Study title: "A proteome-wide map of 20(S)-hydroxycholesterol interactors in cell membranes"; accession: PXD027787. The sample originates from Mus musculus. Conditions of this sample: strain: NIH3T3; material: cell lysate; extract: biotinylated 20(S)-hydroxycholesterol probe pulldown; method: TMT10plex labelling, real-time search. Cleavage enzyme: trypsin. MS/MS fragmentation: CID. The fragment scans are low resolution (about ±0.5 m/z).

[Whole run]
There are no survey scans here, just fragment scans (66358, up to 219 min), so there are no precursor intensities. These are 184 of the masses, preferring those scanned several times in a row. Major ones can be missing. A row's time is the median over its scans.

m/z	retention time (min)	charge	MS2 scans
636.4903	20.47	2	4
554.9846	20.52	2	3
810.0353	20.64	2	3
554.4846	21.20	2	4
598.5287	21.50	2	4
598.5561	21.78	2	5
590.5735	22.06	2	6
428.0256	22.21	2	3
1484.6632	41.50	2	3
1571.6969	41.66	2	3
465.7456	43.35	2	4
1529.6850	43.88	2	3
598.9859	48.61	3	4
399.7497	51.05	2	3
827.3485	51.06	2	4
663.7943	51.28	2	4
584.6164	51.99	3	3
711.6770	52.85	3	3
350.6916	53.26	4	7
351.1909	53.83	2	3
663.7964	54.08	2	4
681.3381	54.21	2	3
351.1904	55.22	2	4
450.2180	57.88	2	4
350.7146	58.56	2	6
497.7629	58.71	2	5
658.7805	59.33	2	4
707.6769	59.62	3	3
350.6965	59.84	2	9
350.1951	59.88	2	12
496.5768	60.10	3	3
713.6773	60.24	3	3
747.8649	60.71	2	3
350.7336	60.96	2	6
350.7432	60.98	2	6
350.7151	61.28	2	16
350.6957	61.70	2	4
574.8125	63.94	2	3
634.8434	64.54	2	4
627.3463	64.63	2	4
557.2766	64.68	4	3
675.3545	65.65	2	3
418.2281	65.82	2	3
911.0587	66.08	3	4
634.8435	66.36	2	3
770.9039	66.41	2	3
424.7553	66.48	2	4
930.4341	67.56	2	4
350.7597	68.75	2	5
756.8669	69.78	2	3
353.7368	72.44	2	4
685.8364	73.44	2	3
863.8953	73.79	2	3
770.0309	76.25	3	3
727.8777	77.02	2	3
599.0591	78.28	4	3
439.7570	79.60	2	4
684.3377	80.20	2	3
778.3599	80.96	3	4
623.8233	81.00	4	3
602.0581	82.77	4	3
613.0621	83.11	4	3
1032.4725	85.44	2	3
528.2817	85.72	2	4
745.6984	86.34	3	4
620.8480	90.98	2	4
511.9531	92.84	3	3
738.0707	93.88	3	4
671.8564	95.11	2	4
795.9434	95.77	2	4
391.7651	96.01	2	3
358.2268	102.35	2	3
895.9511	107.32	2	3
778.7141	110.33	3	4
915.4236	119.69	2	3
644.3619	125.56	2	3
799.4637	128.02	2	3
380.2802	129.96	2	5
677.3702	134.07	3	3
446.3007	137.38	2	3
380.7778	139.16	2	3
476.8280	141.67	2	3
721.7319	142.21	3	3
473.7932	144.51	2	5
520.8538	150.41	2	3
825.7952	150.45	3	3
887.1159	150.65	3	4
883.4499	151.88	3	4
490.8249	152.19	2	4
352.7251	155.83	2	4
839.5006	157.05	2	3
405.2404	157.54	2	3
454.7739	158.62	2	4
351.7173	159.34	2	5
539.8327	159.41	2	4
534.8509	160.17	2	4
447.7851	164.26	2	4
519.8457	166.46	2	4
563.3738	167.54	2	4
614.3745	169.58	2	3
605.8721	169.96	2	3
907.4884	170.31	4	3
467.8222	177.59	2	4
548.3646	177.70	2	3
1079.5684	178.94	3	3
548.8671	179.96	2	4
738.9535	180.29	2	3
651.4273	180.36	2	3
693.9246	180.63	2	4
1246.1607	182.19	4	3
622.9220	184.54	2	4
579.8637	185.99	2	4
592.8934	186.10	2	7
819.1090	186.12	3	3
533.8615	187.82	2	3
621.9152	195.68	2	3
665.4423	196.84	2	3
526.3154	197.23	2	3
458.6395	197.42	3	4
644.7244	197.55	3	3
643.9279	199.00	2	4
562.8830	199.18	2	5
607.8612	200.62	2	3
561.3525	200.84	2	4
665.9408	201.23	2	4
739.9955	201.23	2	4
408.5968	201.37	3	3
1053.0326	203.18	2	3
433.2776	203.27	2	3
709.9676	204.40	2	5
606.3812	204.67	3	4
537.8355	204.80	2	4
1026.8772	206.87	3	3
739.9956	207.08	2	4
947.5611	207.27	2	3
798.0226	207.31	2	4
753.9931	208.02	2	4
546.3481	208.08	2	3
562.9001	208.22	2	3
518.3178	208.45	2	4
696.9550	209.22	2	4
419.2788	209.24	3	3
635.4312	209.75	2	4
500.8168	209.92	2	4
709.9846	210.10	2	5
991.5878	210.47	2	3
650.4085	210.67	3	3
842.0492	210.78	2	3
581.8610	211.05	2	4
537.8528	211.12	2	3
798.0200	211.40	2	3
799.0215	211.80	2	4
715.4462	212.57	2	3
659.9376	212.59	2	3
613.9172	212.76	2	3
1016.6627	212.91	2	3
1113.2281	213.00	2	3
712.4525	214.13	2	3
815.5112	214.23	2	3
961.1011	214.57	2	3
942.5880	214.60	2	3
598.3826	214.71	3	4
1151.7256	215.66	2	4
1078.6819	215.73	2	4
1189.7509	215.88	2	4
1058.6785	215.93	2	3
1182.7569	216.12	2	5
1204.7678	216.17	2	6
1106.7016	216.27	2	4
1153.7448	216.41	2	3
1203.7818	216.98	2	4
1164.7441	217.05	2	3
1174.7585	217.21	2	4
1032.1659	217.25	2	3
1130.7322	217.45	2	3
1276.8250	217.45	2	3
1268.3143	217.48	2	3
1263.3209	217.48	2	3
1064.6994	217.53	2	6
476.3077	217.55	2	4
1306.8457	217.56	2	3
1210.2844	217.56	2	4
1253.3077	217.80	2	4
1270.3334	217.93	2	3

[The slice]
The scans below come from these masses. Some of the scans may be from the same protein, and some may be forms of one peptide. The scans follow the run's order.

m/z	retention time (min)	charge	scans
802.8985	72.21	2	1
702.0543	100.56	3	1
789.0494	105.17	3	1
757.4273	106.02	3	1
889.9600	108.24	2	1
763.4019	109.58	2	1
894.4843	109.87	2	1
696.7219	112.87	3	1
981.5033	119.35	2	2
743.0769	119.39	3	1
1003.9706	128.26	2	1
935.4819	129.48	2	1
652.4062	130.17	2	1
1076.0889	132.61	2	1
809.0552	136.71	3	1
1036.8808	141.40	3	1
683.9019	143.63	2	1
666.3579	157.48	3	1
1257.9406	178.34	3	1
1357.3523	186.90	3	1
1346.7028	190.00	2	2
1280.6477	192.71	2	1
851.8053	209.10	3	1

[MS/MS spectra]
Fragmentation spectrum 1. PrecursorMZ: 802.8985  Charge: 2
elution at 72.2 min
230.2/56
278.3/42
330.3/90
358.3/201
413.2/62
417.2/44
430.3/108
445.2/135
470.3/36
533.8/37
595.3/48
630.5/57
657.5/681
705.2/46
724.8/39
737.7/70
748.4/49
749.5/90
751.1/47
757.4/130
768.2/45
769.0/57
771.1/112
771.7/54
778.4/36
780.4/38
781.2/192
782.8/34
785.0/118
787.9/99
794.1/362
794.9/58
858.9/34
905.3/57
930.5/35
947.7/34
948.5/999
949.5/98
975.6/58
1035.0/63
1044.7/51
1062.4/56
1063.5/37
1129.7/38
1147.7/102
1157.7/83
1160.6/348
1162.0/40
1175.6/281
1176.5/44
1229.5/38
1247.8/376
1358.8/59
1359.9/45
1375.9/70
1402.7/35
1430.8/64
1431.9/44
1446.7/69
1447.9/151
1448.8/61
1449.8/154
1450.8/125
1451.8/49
Peak identities: y(9) = 948.5; b(4) = 657.5; y(12) = 1247.8; precursor-H2O²⁺ = 794.1; y(11) = 1160.6; b(9) = 1175.6; b(1) = 358.3; b(2) = 445.2; y(4) = 430.3; a(9) = 1147.7; y(9) iso1 = 949.5; a(1) = 330.3; b(9)-H2O = 1157.7; b(12) = 1430.8; b(7) = 975.6; y(6) = 630.5; b(8)-H2O = 1044.7; a(2) = 417.2; b(9) iso1 = 1176.5; b(12) iso1 = 1431.9; y(12)-H2O = 1229.5; a(12) = 1402.7; y(9)-H2O = 930.5
Peptide matches:
#1 (tmt)-QSPDGTC(cam)SLPSAR, very high
From: Leucyl-cystinyl aminopeptidase (Lnpep, Q8C129)

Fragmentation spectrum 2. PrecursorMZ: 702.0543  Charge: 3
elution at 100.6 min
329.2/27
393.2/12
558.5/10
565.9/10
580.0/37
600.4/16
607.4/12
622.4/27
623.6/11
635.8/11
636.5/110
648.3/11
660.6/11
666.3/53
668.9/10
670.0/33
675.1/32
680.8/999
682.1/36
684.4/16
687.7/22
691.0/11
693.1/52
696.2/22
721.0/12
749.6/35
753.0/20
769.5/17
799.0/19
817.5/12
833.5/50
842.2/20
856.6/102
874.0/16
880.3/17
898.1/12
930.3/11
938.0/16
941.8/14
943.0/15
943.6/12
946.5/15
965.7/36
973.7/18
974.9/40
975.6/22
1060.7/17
Peak identities: b(7)²⁺ = 636.5; b(11)²⁺ = 856.6; y(7) = 833.5; b(6)²⁺ = 580.0; b(13)²⁺ = 965.7; b(9)²⁺ = 749.6; precursor-H2O³⁺ = 696.2; y(11)²⁺ = 753.0
Peptide matches:
#1 (tmt)-QLESNK(tmt)IPEVDM(ox)AR, very high
From: Prosaposin (Psap, Q61207)

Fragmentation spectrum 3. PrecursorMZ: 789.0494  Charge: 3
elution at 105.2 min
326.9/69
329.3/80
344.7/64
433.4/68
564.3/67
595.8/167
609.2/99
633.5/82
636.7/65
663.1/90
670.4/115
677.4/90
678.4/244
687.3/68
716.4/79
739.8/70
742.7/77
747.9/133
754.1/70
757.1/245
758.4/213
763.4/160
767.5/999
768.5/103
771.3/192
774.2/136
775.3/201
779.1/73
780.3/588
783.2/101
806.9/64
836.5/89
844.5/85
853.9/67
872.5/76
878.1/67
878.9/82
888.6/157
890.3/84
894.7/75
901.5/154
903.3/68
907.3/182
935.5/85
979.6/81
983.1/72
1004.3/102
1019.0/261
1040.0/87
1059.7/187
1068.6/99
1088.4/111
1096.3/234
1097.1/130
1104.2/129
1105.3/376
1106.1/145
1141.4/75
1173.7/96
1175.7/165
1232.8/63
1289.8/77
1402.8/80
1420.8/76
Peak identities: b(18)²⁺ = 1019.0; b(5) = 678.4; b(20)²⁺ = 1096.3; y(6) = 758.4; b(6) = 775.3; y(11)²⁺ = 595.8; b(10) = 1175.7; b(7) = 888.6; y(17)²⁺ or y(7)-NH3 = 901.5; precursor-H2O³⁺ = 783.2; y(20)²⁺ = 1040.0; y(16)²⁺ = 844.5; y(3) = 329.3; b(12) = 1289.8; y(18)²⁺ = 983.1; y(14)²⁺ = 739.8; b(4) = 564.3; b(11) = 1232.8
Peptide matches:
#1 (tmt)-GGGYNPLTGEGGGTC(cam)SWRPGR, very high
From: Selenoprotein S (Selenos, Q9BCZ4)

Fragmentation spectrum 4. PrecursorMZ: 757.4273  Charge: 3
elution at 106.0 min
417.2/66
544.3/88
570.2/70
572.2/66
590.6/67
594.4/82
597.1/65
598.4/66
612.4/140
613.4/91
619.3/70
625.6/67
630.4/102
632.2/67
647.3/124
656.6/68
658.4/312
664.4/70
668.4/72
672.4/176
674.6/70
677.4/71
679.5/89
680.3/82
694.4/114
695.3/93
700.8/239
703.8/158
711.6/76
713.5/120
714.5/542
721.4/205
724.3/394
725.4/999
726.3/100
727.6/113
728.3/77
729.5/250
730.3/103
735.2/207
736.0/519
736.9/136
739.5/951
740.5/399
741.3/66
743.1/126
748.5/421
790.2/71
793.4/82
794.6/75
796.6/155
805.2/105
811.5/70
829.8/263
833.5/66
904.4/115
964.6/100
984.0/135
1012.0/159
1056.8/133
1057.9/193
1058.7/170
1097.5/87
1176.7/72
Peak identities: no ion series assigned
Peptide matches: none found

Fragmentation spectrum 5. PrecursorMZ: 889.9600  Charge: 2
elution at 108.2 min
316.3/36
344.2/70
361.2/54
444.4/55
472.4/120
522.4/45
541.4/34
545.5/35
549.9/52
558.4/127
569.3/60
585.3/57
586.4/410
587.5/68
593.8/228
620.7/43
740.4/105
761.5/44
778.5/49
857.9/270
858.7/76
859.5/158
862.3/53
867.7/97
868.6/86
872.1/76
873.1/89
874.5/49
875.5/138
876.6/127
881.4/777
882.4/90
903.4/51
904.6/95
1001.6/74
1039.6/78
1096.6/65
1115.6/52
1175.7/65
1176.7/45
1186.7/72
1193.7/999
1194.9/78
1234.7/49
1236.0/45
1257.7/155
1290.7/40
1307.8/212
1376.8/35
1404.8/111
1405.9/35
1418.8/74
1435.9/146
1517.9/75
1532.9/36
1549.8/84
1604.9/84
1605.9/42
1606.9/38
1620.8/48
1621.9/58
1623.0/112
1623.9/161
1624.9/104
Peak identities: y(11) = 1193.7; precursor-H2O²⁺ = 881.4; b(3) = 586.4; y(12) = 1307.8; a(6) = 859.5; b(10) = 1257.7; y(13) = 1435.9; y(8)-NH3 = 875.5; a(3) = 558.4; b(2) = 472.4; b(11) = 1404.8; b(5) = 740.4; b(13) = 1604.9; y(9) = 1039.6; y(11) iso1 = 1194.9; b(12) = 1517.9; b(7) = 1001.6; y(13)-NH3 = 1418.8; b(9) = 1186.7; b(1) = 344.2; b(3) iso1 = 587.5; y(10) = 1096.6; y(11)-H2O = 1175.7; b(3)-NH3 = 569.3; a(2) = 444.4; b(8) = 1115.6; y(8)-H2O = 874.5; y(7) = 778.5; y(4) = 522.4; y(7)-NH3 = 761.5; b(13) iso1 = 1605.9; y(12)-NH3 = 1290.7; a(1) = 316.3; b(11) iso1 = 1405.9; a(11) = 1376.8
Peptide matches:
#1 (tmt)-NQNPGFNNAAFISR, very high
From: GDP-Man:Man(3)GlcNAc(2)-PP-Dol alpha-1,2-mannosyltransferase (Alg11, Q3TZM9)

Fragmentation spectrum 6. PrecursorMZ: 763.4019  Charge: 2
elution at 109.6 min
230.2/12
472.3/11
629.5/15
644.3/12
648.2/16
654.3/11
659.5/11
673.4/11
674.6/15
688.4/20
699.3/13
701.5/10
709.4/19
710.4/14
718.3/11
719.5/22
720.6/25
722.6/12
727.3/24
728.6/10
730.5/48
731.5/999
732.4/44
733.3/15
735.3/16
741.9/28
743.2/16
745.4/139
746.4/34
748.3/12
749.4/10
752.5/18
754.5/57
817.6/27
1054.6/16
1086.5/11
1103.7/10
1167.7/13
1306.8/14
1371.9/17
Peak identities: precursor-H2O²⁺ = 754.5; b(5) = 817.6; b(4) = 688.4
Peptide matches:
#1 (tmt)-EISEEM(ox)WK(tmt), high
From: Histocompatibility antigen 60a (H60a, Q3TDZ7)

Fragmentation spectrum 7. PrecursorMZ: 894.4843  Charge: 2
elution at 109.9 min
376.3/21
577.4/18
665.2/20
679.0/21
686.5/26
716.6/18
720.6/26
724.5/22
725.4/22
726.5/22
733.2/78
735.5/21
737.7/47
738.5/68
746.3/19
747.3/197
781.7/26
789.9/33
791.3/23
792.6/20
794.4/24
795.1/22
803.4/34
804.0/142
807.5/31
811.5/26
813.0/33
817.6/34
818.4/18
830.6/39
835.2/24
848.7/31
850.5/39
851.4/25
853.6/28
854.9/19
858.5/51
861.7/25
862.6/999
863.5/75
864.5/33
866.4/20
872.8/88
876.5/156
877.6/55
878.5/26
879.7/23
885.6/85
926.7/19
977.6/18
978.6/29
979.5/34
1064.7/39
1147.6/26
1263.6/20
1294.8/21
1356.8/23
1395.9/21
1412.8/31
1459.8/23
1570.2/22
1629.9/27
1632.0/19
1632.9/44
Peak identities: precursor-H2O²⁺ = 885.6; y(8) = 1064.7; b(11) = 1412.8; y(5) = 807.5; b(5) = 811.5; y(4) = 720.6; y(11) = 1459.8; b(4) = 724.5; y(1) = 376.3; b(11)-NH3 = 1395.9; b(3) = 577.4
Peptide matches:
#1 (tmt)-VTFM(ox)SAVSSQEK(tmt), high
From: Leucyl-cystinyl aminopeptidase (Lnpep, Q8C129)

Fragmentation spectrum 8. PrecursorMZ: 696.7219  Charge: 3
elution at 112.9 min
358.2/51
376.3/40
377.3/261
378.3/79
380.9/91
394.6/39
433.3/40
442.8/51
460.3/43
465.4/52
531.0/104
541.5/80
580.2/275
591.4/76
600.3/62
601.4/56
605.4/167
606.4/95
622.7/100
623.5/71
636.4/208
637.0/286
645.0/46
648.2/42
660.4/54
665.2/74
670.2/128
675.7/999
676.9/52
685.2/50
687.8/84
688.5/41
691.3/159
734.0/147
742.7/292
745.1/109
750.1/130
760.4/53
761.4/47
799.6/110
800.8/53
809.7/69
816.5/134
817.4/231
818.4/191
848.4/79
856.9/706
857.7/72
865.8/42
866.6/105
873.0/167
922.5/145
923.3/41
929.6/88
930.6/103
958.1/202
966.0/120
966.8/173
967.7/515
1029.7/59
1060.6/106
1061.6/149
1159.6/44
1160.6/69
Compared with scan 2, the neutral mass is about 16.00 Da lighter. The peaks in common include scan 2's b(6)²⁺, b(7)²⁺ and b(11)²⁺. Shifted by that mass, divided by the ion's charge: that scan's y(7) to 817.4, y(11)²⁺ to 745.1.
Peak identities: b(8)-H2O²⁺ = 675.7; b(11)²⁺ = 856.9; b(6)²⁺ = 580.2; y(3) = 377.3; y(7) = 817.4; b(7)²⁺ = 636.4; b(12)²⁺ = 922.5; y(11)²⁺ = 745.1; y(8) = 930.6; y(3) iso1 = 378.3; y(5) = 591.4; b(3) = 600.3; b(1) = 358.2; b(8)²⁺ = 685.2
Peptide matches:
#1 (tmt)-QLESNK(tmt)IPEVDMAR, very high
From: Prosaposin (Psap, Q61207)

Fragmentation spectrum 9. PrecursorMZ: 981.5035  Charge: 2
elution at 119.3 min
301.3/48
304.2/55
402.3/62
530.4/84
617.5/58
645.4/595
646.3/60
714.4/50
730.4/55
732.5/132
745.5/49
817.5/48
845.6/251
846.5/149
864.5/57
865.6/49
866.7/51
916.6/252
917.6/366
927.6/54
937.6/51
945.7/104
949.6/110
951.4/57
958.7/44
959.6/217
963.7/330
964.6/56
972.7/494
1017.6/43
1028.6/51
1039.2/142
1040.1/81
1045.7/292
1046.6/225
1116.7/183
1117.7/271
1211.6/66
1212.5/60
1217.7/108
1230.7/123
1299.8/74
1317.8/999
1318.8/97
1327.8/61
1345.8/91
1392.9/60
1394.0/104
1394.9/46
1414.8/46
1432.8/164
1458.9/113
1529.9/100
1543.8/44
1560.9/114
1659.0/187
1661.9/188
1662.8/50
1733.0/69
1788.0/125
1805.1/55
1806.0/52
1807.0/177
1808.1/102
Peak identities: y(12) = 1317.8; b(4) = 645.4; precursor-H2O²⁺ = 972.7; y(8) = 917.6; b(8) = 1045.7; y(10) = 1117.7; b(7) = 916.6; b(6) = 845.6; y(9) = 1046.6; y(15) = 1661.9; b(14) = 1659.0; b(9) = 1116.7; y(13) = 1432.8; b(5) = 732.5; b(15) = 1788.0; y(11) = 1230.7; y(14) = 1560.9; b(12) = 1458.9; b(10) = 1217.7; b(13) = 1529.9; y(12) iso1 = 1318.8; b(11) = 1345.8; b(3) = 530.4; y(12)-H2O = 1299.8; b(2) = 402.3; b(11)-H2O = 1327.8; b(4) iso1 = 646.3; y(2) = 304.2; y(15) iso1 = 1662.8; b(5)-H2O = 714.4; y(6) = 745.5; a(6) = 817.5; b(1) = 301.3; y(13)-H2O = 1414.8; y(14)-NH3 = 1543.8; a(8) = 1017.6
Peptide matches:
#1 (tmt)-ATQDSLAEATQLAEER, very high
From: ATP-binding cassette sub-family B member 10, mitochondrial (Abcb10, Q9JI39)

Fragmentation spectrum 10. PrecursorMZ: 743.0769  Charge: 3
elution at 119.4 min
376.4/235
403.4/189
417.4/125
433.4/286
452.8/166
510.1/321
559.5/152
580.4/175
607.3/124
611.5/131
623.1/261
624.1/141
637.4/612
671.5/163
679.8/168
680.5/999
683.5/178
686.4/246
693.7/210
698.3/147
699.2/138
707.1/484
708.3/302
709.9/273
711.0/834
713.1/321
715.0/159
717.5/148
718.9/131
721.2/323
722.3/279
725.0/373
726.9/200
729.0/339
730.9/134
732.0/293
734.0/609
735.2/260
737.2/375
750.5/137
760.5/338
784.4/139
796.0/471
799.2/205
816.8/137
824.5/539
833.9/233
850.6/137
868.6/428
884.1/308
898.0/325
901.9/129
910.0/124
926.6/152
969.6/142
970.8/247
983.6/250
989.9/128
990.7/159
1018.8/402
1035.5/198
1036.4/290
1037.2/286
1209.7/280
Peak identities: b(8)²⁺ = 680.5; y(4) = 637.4; b(11)²⁺ = 824.5; b(10)²⁺ = 796.0; y(6) = 868.6; b(5) = 1018.8; precursor-H2O³⁺ = 737.2; b(9)²⁺ = 760.5; b(12)²⁺ = 898.0; b(5)²⁺ = 510.1; y(2) = 433.4; y(9) = 1209.7; b(7)²⁺ = 623.1; y(7) = 983.6; y(1) = 376.4; y(3) = 580.4; b(4)²⁺ = 452.8; b(8)-H2O²⁺ = 671.5; b(13)²⁺ = 926.6; a(1) = 559.5; b(3)²⁺ = 417.4
Peptide matches:
#1 (tmt)-K(tmt)VFANPEDC(cam)AGFGK(tmt), very high
From: Microsomal glutathione S-transferase 1 (Mgst1, Q91VS7)

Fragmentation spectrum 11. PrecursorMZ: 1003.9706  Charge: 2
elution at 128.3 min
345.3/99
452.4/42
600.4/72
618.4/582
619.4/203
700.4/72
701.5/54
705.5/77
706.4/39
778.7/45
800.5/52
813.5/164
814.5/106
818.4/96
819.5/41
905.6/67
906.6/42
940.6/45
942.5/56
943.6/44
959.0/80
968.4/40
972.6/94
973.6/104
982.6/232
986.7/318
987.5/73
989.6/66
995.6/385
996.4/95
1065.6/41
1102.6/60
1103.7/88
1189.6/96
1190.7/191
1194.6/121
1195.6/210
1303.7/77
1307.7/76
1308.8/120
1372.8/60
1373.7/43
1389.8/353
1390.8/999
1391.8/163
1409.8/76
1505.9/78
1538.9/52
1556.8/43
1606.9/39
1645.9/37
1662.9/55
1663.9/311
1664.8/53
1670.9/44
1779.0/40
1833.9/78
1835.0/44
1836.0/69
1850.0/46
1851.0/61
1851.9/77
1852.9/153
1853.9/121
Peak identities: b(11)-H2O = 1390.8; b(4) = 618.4; y(11) = 1389.8; b(4) iso1 = 619.4; y(6) = 813.5; b(11)-H2O iso1 = 1391.8; b(9) = 1194.6; y(6) iso1 = 814.5; b(1) = 345.3; y(9) = 1189.6; b(6) = 818.4; b(5) = 705.5; b(10) = 1307.7; b(4)-H2O = 600.4; y(5) = 700.4; b(7) = 905.6; y(11)-NH3 = 1372.8; y(8) = 1102.6; y(7) = 942.5; y(14) = 1662.9; b(6)-H2O = 800.5; y(11)-NH3 iso1 = 1373.7; y(3) = 452.4; b(7) iso1 = 906.6; b(8) = 1065.6; b(6) iso1 = 819.5; b(5) iso1 = 706.4; y(14)-NH3 = 1645.9
Peptide matches:
#1 (tmt)-DGTDSLSC(cam)ELTFNYR, very high
From: Histocompatibility antigen 60a (H60a, Q3TDZ7)

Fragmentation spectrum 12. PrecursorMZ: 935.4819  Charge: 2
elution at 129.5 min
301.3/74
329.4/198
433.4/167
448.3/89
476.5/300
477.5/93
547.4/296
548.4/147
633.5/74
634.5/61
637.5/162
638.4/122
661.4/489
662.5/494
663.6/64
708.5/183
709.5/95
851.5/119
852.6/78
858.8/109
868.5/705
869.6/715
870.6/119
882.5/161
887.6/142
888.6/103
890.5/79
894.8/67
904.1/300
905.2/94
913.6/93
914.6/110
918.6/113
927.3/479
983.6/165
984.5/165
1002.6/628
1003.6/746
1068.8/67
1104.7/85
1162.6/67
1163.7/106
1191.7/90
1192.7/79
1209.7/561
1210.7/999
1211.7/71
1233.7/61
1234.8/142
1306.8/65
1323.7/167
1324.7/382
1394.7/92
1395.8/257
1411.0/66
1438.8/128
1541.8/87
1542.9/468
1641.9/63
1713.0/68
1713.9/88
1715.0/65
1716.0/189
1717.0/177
Relative to scan 10, this peptide measures about 357.26 Da lighter. The peaks in common include scan 10's y(2), y(4), y(6), y(7) and y(9). Moved by the same mass: that scan's b(5) to 661.4 (b(4) here).
Peak identities: b(6)-H2O = 869.6; y(6) = 868.5; b(7) = 1002.6; y(9) = 1209.7; y(10)²⁺ = 662.5; b(4) = 661.4; b(2) = 476.5; b(3) = 547.4; b(1) = 329.4; y(5) = 708.5; y(2) = 433.4; y(10) = 1323.7; b(7)-H2O = 984.5; y(7) = 983.6; y(4) = 637.5; b(6) = 887.6; b(6)-H2O iso1 = 870.6; y(6)-NH3 = 851.5; b(6) iso1 = 888.6; y(5) iso1 = 709.5; b(2) iso1 = 477.5; y(11) = 1394.7; y(9)-H2O = 1191.7; a(2) = 448.3; y(12) = 1541.8; y(6)-NH3 iso1 = 852.6; a(1) = 301.3; a(4) = 633.5; b(8) = 1162.6; y(10)-NH3 = 1306.8; b(9) = 1233.7
Peptide matches:
#1 (tmt)-VFANPEDC(cam)AGFGK(tmt), very high
From: Microsomal glutathione S-transferase 1 (Mgst1, Q91VS7)

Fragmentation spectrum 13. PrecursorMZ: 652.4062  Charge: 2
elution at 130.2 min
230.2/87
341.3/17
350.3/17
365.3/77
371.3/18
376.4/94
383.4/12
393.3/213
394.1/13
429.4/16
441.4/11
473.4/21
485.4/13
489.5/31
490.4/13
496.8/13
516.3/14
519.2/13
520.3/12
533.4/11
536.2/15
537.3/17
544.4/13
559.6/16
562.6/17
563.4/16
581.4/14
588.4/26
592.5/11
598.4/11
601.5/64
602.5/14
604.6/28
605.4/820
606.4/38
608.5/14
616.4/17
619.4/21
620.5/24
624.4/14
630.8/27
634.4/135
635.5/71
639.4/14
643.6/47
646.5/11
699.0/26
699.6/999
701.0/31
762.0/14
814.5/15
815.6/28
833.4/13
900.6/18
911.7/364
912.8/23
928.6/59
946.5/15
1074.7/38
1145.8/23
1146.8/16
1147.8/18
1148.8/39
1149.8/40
Peak identities: y(4) = 699.6; b(3) = 605.4; y(6) = 911.7; b(1) = 393.3; y(1) = 376.4; a(1) = 365.3; b(6) = 928.6; precursor-H2O²⁺ = 643.6; b(3) iso1 = 606.4; y(2) = 489.5; b(5) = 815.6; b(3)-NH3 = 588.4; y(6) iso1 = 912.8; b(2)-NH3 = 473.4; b(1) iso1 = 394.1
Peptide matches:
#1 (tmt)-YPDPLIK(tmt), high
From: Small ribosomal subunit protein eS4 (Rps4x, P62702)

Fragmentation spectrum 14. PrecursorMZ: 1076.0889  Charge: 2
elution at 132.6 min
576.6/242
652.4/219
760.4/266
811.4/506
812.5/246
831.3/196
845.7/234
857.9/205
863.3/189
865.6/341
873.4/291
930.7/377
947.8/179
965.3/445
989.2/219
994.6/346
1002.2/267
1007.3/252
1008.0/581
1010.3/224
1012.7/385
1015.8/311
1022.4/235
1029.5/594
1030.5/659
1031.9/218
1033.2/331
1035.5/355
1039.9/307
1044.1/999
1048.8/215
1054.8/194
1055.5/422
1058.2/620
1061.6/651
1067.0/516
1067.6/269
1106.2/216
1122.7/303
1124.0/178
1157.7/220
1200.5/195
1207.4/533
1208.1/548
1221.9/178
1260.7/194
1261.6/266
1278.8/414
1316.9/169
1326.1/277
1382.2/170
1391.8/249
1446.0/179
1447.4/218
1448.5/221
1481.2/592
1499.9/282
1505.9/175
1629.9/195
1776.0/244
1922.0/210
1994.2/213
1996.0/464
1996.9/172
Peak identities: b(8) = 1029.5; precursor-H2O²⁺ = 1067.0; y(9) = 1278.8; b(7) = 930.7; y(6) = 994.6; y(5) = 865.6; y(7) = 1122.7; b(6) = 873.4; b(12) = 1499.9; b(5) = 760.4; y(10) = 1391.8; b(14) = 1776.0; a(6) = 845.7; b(9) = 1157.7; y(3) = 652.4; y(9)-H2O = 1260.7; y(8) = 1221.9; y(11) = 1505.9
Peptide matches:
#1 (tmt)-SLSENLGVQENVEFK(tmt), very high
From: GDP-Man:Man(3)GlcNAc(2)-PP-Dol alpha-1,2-mannosyltransferase (Alg11, Q3TZM9)

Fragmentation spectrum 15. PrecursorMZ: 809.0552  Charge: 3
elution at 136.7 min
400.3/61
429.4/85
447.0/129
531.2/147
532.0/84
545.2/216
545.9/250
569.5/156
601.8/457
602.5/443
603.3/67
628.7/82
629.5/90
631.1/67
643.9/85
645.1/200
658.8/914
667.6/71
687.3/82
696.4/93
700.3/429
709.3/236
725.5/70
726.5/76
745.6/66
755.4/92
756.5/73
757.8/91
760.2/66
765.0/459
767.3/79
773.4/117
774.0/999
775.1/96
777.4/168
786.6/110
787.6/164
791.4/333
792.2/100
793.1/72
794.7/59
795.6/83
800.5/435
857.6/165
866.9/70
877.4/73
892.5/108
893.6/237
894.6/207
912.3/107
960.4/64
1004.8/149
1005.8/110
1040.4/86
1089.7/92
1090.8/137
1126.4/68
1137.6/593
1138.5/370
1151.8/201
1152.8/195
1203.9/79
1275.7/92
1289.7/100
Peak identities: y(11) = 1137.6; y(11) iso1 = 1138.5; b(8) = 1151.8; b(9)²⁺ = 645.1; b(6) = 857.6; y(11)²⁺ = 569.5; b(16)²⁺ or b(7) = 1004.8; b(5) = 786.6; b(13)²⁺ = 912.3; y(10) = 1040.4; b(4) = 687.3; y(9) = 877.4; b(19)²⁺ = 1126.4; y(4)-H2O = 400.3
Peptide matches:
#1 (tmt)-EQTVVAFFHPYC(cam)NAGGGGER, very high
From: GDP-Man:Man(3)GlcNAc(2)-PP-Dol alpha-1,2-mannosyltransferase (Alg11, Q3TZM9)

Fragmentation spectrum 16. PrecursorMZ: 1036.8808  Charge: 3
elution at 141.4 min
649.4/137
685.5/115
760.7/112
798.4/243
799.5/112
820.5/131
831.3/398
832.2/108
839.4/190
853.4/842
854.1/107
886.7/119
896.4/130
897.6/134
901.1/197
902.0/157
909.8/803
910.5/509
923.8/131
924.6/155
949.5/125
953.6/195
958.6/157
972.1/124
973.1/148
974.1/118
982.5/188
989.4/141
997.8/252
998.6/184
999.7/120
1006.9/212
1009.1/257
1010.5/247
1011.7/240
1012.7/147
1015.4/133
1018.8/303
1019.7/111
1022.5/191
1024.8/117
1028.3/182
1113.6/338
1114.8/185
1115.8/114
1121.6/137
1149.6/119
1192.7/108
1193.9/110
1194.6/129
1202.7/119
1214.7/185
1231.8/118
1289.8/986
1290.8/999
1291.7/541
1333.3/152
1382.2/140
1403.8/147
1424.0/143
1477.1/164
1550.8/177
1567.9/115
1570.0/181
Peak identities: y(9) iso1 = 1290.8; y(9) = 1289.8; b(15)²⁺ = 853.4; b(16)²⁺ = 909.8; b(9) = 1113.6; y(16)²⁺ = 997.8; b(6) = 798.4; b(10) = 1214.7; b(9) iso1 = 1114.8; b(7) = 897.6; y(5) = 820.5; y(6) = 949.5; b(14) = 1567.9; b(5) = 685.5; b(6) iso1 = 799.5; y(8) = 1192.7
Peptide matches:
#1 (tmt)-VQNGGIVTDTPAANHLPGWEDIESK(tmt) with an M+2 precursor, very high
From: Thiamine transporter 1 (Slc19a2, Q9EQN9)

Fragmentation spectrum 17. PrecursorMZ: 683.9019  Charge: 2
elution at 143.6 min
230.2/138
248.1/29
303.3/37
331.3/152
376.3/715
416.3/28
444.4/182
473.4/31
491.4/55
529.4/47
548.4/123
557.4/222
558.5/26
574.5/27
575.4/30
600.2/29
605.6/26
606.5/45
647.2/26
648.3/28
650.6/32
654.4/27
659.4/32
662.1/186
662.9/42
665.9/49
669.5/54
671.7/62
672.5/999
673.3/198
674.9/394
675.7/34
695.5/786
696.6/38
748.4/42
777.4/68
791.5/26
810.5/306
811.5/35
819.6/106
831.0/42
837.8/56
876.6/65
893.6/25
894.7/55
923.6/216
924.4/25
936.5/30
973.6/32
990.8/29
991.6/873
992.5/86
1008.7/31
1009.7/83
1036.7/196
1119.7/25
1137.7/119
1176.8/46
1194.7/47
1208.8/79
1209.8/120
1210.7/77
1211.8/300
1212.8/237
Peak identities: b(4) = 672.5; b(7) = 991.6; y(4) = 695.5; y(1) = 376.3; precursor-H2O²⁺ = 674.9; y(5) = 810.5; b(3) = 557.4; y(6) = 923.6; b(4) iso1 = 673.3; y(7) = 1036.7; b(2) = 444.4; b(1) = 331.3; y(3) = 548.4; b(5) = 819.6; b(7) iso1 = 992.5; b(6) = 876.6; y(2) = 491.4; a(3) = 529.4; y(4) iso1 = 696.6; a(1) = 303.3; y(5) iso1 = 811.5; b(7)-H2O = 973.6; y(2)-H2O = 473.4; a(2) = 416.3; b(4)-H2O = 654.4; b(3) iso1 = 558.5
Peptide matches:
#1 (tmt)-TLLDFGDK(tmt), very high
From: Histocompatibility antigen 60a (H60a, Q3TDZ7)

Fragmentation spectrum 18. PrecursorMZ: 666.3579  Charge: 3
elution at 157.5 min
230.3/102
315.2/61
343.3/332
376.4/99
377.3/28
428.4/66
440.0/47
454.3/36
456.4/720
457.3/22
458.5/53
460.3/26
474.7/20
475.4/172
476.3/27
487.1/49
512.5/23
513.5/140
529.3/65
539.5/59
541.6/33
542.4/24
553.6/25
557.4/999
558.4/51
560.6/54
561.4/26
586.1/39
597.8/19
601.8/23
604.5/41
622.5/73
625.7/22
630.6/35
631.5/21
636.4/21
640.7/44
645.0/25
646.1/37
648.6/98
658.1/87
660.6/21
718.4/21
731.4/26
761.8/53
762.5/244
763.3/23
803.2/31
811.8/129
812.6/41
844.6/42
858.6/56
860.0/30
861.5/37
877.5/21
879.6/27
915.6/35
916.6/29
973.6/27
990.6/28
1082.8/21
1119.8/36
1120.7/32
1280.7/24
Peak identities: y(2) = 475.4; y(6)²⁺ = 513.5; b(12)²⁺ = 811.8; y(1) = 376.4; b(8)²⁺ = 560.6; b(5) = 844.6; y(5)-NH3 = 861.5; b(8) = 1119.8; b(6) = 915.6; b(8) iso1 = 1120.7; y(1) iso1 = 377.3; y(2) iso1 = 476.3; b(4) = 731.4; y(7) = 1082.8; y(4) = 718.4
Peptide matches:
#1 (tmt)-EIC(cam)VLAGFC(cam)NEVK(tmt), very high
From: Prosaposin (Psap, Q61207)

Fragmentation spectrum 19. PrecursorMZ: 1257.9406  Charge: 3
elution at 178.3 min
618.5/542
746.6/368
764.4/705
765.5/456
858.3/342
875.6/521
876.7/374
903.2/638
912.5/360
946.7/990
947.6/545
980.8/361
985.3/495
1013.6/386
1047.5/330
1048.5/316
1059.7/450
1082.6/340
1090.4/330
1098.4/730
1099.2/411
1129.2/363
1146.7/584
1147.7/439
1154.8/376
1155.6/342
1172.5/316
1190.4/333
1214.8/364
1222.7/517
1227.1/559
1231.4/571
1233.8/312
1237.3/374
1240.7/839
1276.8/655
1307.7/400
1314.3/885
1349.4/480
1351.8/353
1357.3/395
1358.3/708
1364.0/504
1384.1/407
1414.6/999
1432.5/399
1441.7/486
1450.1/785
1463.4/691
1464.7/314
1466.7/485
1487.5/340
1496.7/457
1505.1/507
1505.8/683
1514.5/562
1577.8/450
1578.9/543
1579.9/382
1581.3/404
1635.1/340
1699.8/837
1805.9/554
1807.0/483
Peak identities: y(6) = 946.7; y(16)²⁺ = 1098.4; b(5) = 764.4; b(15)²⁺ = 903.2; b(9) = 1146.7; y(6) iso1 = 947.6; y(3) = 618.5; y(5) = 875.6; y(8) = 1222.7; y(7) = 1059.7; b(13) or b(26)²⁺ = 1577.8; b(9) iso1 = 1147.7; b(22)²⁺ = 1357.3; y(17)²⁺ = 1154.8; y(5) iso1 = 876.7; y(4) = 746.6; y(9) = 1351.8; b(27)²⁺ = 1635.1; y(18)²⁺ = 1190.4; b(12) = 1464.7; y(19)²⁺ = 1233.8
Peptide matches:
#1 (tmt)-GEM(ox)SNPGEVC(cam)SALNLC(cam)QSLQEYLAEQNQK(tmt), very high
From: Prosaposin (Psap, Q61207)

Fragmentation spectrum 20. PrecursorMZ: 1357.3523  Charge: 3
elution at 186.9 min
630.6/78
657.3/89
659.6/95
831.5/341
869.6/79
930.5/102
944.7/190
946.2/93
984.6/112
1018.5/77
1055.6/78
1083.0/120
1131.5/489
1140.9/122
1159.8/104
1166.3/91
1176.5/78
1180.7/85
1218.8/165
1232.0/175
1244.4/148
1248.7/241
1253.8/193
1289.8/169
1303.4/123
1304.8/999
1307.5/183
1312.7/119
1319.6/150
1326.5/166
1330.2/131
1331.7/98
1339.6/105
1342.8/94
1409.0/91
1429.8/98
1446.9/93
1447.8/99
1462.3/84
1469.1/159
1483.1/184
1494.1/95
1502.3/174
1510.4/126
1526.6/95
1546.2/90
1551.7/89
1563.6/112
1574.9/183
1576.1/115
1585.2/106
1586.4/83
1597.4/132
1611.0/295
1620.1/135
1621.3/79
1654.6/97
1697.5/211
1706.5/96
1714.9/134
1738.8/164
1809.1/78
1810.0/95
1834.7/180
Peak identities: b(19)²⁺ = 1131.5; y(7) = 831.5; b(29)-H2O²⁺ = 1611.0; b(10) = 1253.8; b(7) = 944.7; y(15) = 1574.9; b(29)²⁺ = 1620.1; b(23)-H2O²⁺ = 1303.4; b(9) = 1140.9; y(20)²⁺ = 1083.0; y(15) iso1 = 1576.1; y(29)²⁺ = 1563.6; y(8) = 930.5; y(13) iso1 = 1447.8; y(13)-NH3 = 1429.8; y(12) = 1331.7; y(5) or a(5) = 659.6; y(17) iso1 = 1810.0; y(13) = 1446.9; y(26)²⁺ = 1409.0; y(16)²⁺ = 869.6; y(17) = 1809.1; y(19)²⁺ = 1018.5
Peptide matches:
#1 (tmt)-IGTVSQEPVLFSC(cam)SVAENIAYGADNLSSVTAQQVER with an M+1 precursor, high
From: ATP-binding cassette sub-family B member 10, mitochondrial (Abcb10, Q9JI39)

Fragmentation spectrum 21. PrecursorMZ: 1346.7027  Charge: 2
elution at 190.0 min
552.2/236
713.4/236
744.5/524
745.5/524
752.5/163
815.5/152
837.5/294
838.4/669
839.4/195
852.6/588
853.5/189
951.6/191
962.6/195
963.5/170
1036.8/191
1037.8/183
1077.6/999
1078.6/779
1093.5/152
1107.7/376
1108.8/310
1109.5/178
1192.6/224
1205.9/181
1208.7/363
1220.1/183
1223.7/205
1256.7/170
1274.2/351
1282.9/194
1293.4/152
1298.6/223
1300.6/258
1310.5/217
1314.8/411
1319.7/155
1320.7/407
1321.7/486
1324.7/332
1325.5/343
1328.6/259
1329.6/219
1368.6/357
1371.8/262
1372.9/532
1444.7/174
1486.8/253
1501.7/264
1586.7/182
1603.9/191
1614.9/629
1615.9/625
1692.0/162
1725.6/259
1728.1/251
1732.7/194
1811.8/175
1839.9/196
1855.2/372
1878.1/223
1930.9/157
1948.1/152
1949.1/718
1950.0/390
Peak identities: b(8) = 1077.6; b(8) iso1 = 1078.6; y(13) = 1614.9; y(13) iso1 = 1615.9; y(5) = 852.6; b(5) = 744.5; b(11) = 1320.7; y(8) = 1107.7; y(9) = 1208.7; y(8) iso1 = 1108.8; y(10) = 1371.8; y(11) = 1486.8; b(16) = 1839.9; b(7) = 962.6; y(7) = 1036.8; y(5) iso1 = 853.5; y(16)-NH3 = 1930.9; y(16) = 1948.1; b(6) = 815.5
Peptide matches:
#1 (tmt)-SQALDAFDGADYTAAITFLDK(tmt) with an M+1 precursor, very high
From: DnaJ homolog subfamily C member 3 (Dnajc3, Q91YW3)

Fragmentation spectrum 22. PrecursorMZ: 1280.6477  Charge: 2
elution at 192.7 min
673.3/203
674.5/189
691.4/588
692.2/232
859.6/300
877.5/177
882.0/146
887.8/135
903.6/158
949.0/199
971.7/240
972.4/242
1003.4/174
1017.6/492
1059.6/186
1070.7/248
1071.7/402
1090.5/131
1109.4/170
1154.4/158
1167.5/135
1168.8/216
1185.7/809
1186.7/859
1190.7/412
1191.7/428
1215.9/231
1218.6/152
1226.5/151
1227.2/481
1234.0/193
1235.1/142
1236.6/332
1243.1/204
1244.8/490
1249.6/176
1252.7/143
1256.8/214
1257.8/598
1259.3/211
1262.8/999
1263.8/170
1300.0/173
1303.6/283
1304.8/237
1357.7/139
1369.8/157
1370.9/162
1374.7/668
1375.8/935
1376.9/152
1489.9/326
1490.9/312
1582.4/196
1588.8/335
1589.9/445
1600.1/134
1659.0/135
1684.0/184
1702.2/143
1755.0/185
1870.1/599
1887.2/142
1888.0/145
Peak identities: b(9) = 1186.7; y(12) = 1374.7; b(16) = 1870.1; b(10) = 1257.8; y(5) = 691.4; y(10) = 1190.7; b(8) = 1071.7; y(14) = 1588.8; y(13) = 1489.9; y(13) iso1 = 1490.9; b(6) = 859.6; y(11) = 1303.6; b(7) = 972.4; y(11) iso1 = 1304.8; y(5) iso1 = 692.2; b(9)-H2O = 1168.8; b(4) or y(5)-H2O = 673.3; y(9)-NH3 = 1059.6; b(15) = 1755.0; b(14) = 1684.0; y(7) = 877.5; b(11) = 1370.9; y(12)-NH3 = 1357.7
Peptide matches:
#1 (tmt)-ESLNAN(deam)IVDAINQAADC(cam)WGIR, low
#2 (tmt)-ESLN(deam)ANIVDAINQAADC(cam)WGIR, very low
#3 (tmt)-ESLNANIVDAINQAADC(cam)WGIR with an M+1 precursor, very low
Either deamidation, or the instrument picked a heavier isotope.
From: Stomatin-like protein 2, mitochondrial (Stoml2, Q99JB2)

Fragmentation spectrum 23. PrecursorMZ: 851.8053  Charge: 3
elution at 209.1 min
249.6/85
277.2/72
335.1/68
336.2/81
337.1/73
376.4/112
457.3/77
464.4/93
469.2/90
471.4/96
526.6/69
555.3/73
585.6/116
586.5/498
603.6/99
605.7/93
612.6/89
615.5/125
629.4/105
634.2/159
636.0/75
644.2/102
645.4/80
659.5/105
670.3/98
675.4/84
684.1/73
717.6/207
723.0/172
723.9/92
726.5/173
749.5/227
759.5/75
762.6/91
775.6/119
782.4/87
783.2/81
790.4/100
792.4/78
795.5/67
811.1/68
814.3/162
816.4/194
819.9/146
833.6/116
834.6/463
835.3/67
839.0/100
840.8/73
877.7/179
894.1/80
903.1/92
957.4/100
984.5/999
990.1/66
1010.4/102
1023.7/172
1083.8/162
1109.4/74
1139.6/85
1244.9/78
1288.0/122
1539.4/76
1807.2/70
Peak identities: b(13)²⁺ = 984.5; y(3) = 586.5; y(4) = 749.5; y(5) = 877.7; b(6) = 1023.7; y(8)²⁺ = 634.2; b(8) = 1288.0; b(3) = 585.6; y(1) = 376.4; b(11)²⁺ = 839.0; y(2)-H2O = 471.4; b(10)²⁺ = 782.4; b(12)-H2O²⁺ = 894.1
Peptide matches:
#1 (tmt)-LLEFYQTYFEIQYPLK(tmt), very high
From: Leucyl-cystinyl aminopeptidase (Lnpep, Q8C129)

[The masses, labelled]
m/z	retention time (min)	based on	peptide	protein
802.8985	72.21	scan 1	(tmt)-QSPDGTC(cam)SLPSAR	Lnpep
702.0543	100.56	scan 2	(tmt)-QLESNK(tmt)IPEVDM(ox)AR	Psap
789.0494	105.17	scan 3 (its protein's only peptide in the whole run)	(tmt)-GGGYNPLTGEGGGTC(cam)SWRPGR	Selenos (rests on one peptide)
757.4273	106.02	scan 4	unknown	-
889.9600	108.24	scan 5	(tmt)-NQNPGFNNAAFISR	Alg11
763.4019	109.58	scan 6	(tmt)-EISEEM(ox)WK(tmt)	H60a
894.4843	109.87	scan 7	(tmt)-VTFM(ox)SAVSSQEK(tmt)	Lnpep
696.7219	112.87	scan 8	(tmt)-QLESNK(tmt)IPEVDMAR	Psap
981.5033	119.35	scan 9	(tmt)-ATQDSLAEATQLAEER	Abcb10
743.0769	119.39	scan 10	(tmt)-K(tmt)VFANPEDC(cam)AGFGK(tmt)	Mgst1
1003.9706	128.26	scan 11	(tmt)-DGTDSLSC(cam)ELTFNYR	H60a
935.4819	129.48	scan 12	(tmt)-VFANPEDC(cam)AGFGK(tmt)	Mgst1
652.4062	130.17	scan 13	(tmt)-YPDPLIK(tmt)	Rps4x
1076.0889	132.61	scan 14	(tmt)-SLSENLGVQENVEFK(tmt)	Alg11
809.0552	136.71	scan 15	(tmt)-EQTVVAFFHPYC(cam)NAGGGGER	Alg11
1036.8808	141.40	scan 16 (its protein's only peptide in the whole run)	(tmt)-VQNGGIVTDTPAANHLPGWEDIESK(tmt) with an M+2 precursor	Slc19a2 (rests on one peptide)
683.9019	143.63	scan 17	(tmt)-TLLDFGDK(tmt)	H60a
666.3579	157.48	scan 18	(tmt)-EIC(cam)VLAGFC(cam)NEVK(tmt)	Psap
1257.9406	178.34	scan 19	(tmt)-GEM(ox)SNPGEVC(cam)SALNLC(cam)QSLQEYLAEQNQK(tmt)	Psap
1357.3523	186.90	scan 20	(tmt)-IGTVSQEPVLFSC(cam)SVAENIAYGADNLSSVTAQQVER with an M+1 precursor	Abcb10
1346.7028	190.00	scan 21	(tmt)-SQALDAFDGADYTAAITFLDK(tmt) with an M+1 precursor	Dnajc3
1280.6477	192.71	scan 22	(tmt)-ESLNAN(deam)IVDAINQAADC(cam)WGIR (uncertain)	Stoml2
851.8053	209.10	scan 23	(tmt)-LLEFYQTYFEIQYPLK(tmt)	Lnpep

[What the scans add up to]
- Scans 1, 7 and 23: 3 peptides of Leucyl-cystinyl aminopeptidase (Lnpep, Q8C129). These scans cover residues 97-109, 219-230 and 400-415 of its 1025 residues.
- Scans 2, 8, 18 and 19: 3 peptides of Prosaposin (Psap, Q61207). These scans cover residues 123-165 and 265-277 of its 557 residues.
- Scans 5, 14 and 15: 3 peptides of GDP-Man:Man(3)GlcNAc(2)-PP-Dol alpha-1,2-mannosyltransferase (Alg11, Q3TZM9). These scans cover residues 61-80, 212-225 and 359-373 of its 492 residues.
- Scans 6, 11 and 17: 3 peptides of Histocompatibility antigen 60a (H60a, Q3TDZ7). These scans cover residues 30-44, 56-63 and 82-89 of its 262 residues.
- Scans 9 and 20: 2 peptides of ATP-binding cassette sub-family B member 10, mitochondrial (Abcb10, Q9JI39). These scans cover residues 307-322 and 535-570 of its 715 residues.
- Scans 10 and 12: 2 peptides of Microsomal glutathione S-transferase 1 (Mgst1, Q91VS7). These scans cover residues 42-55 of its 155 residues.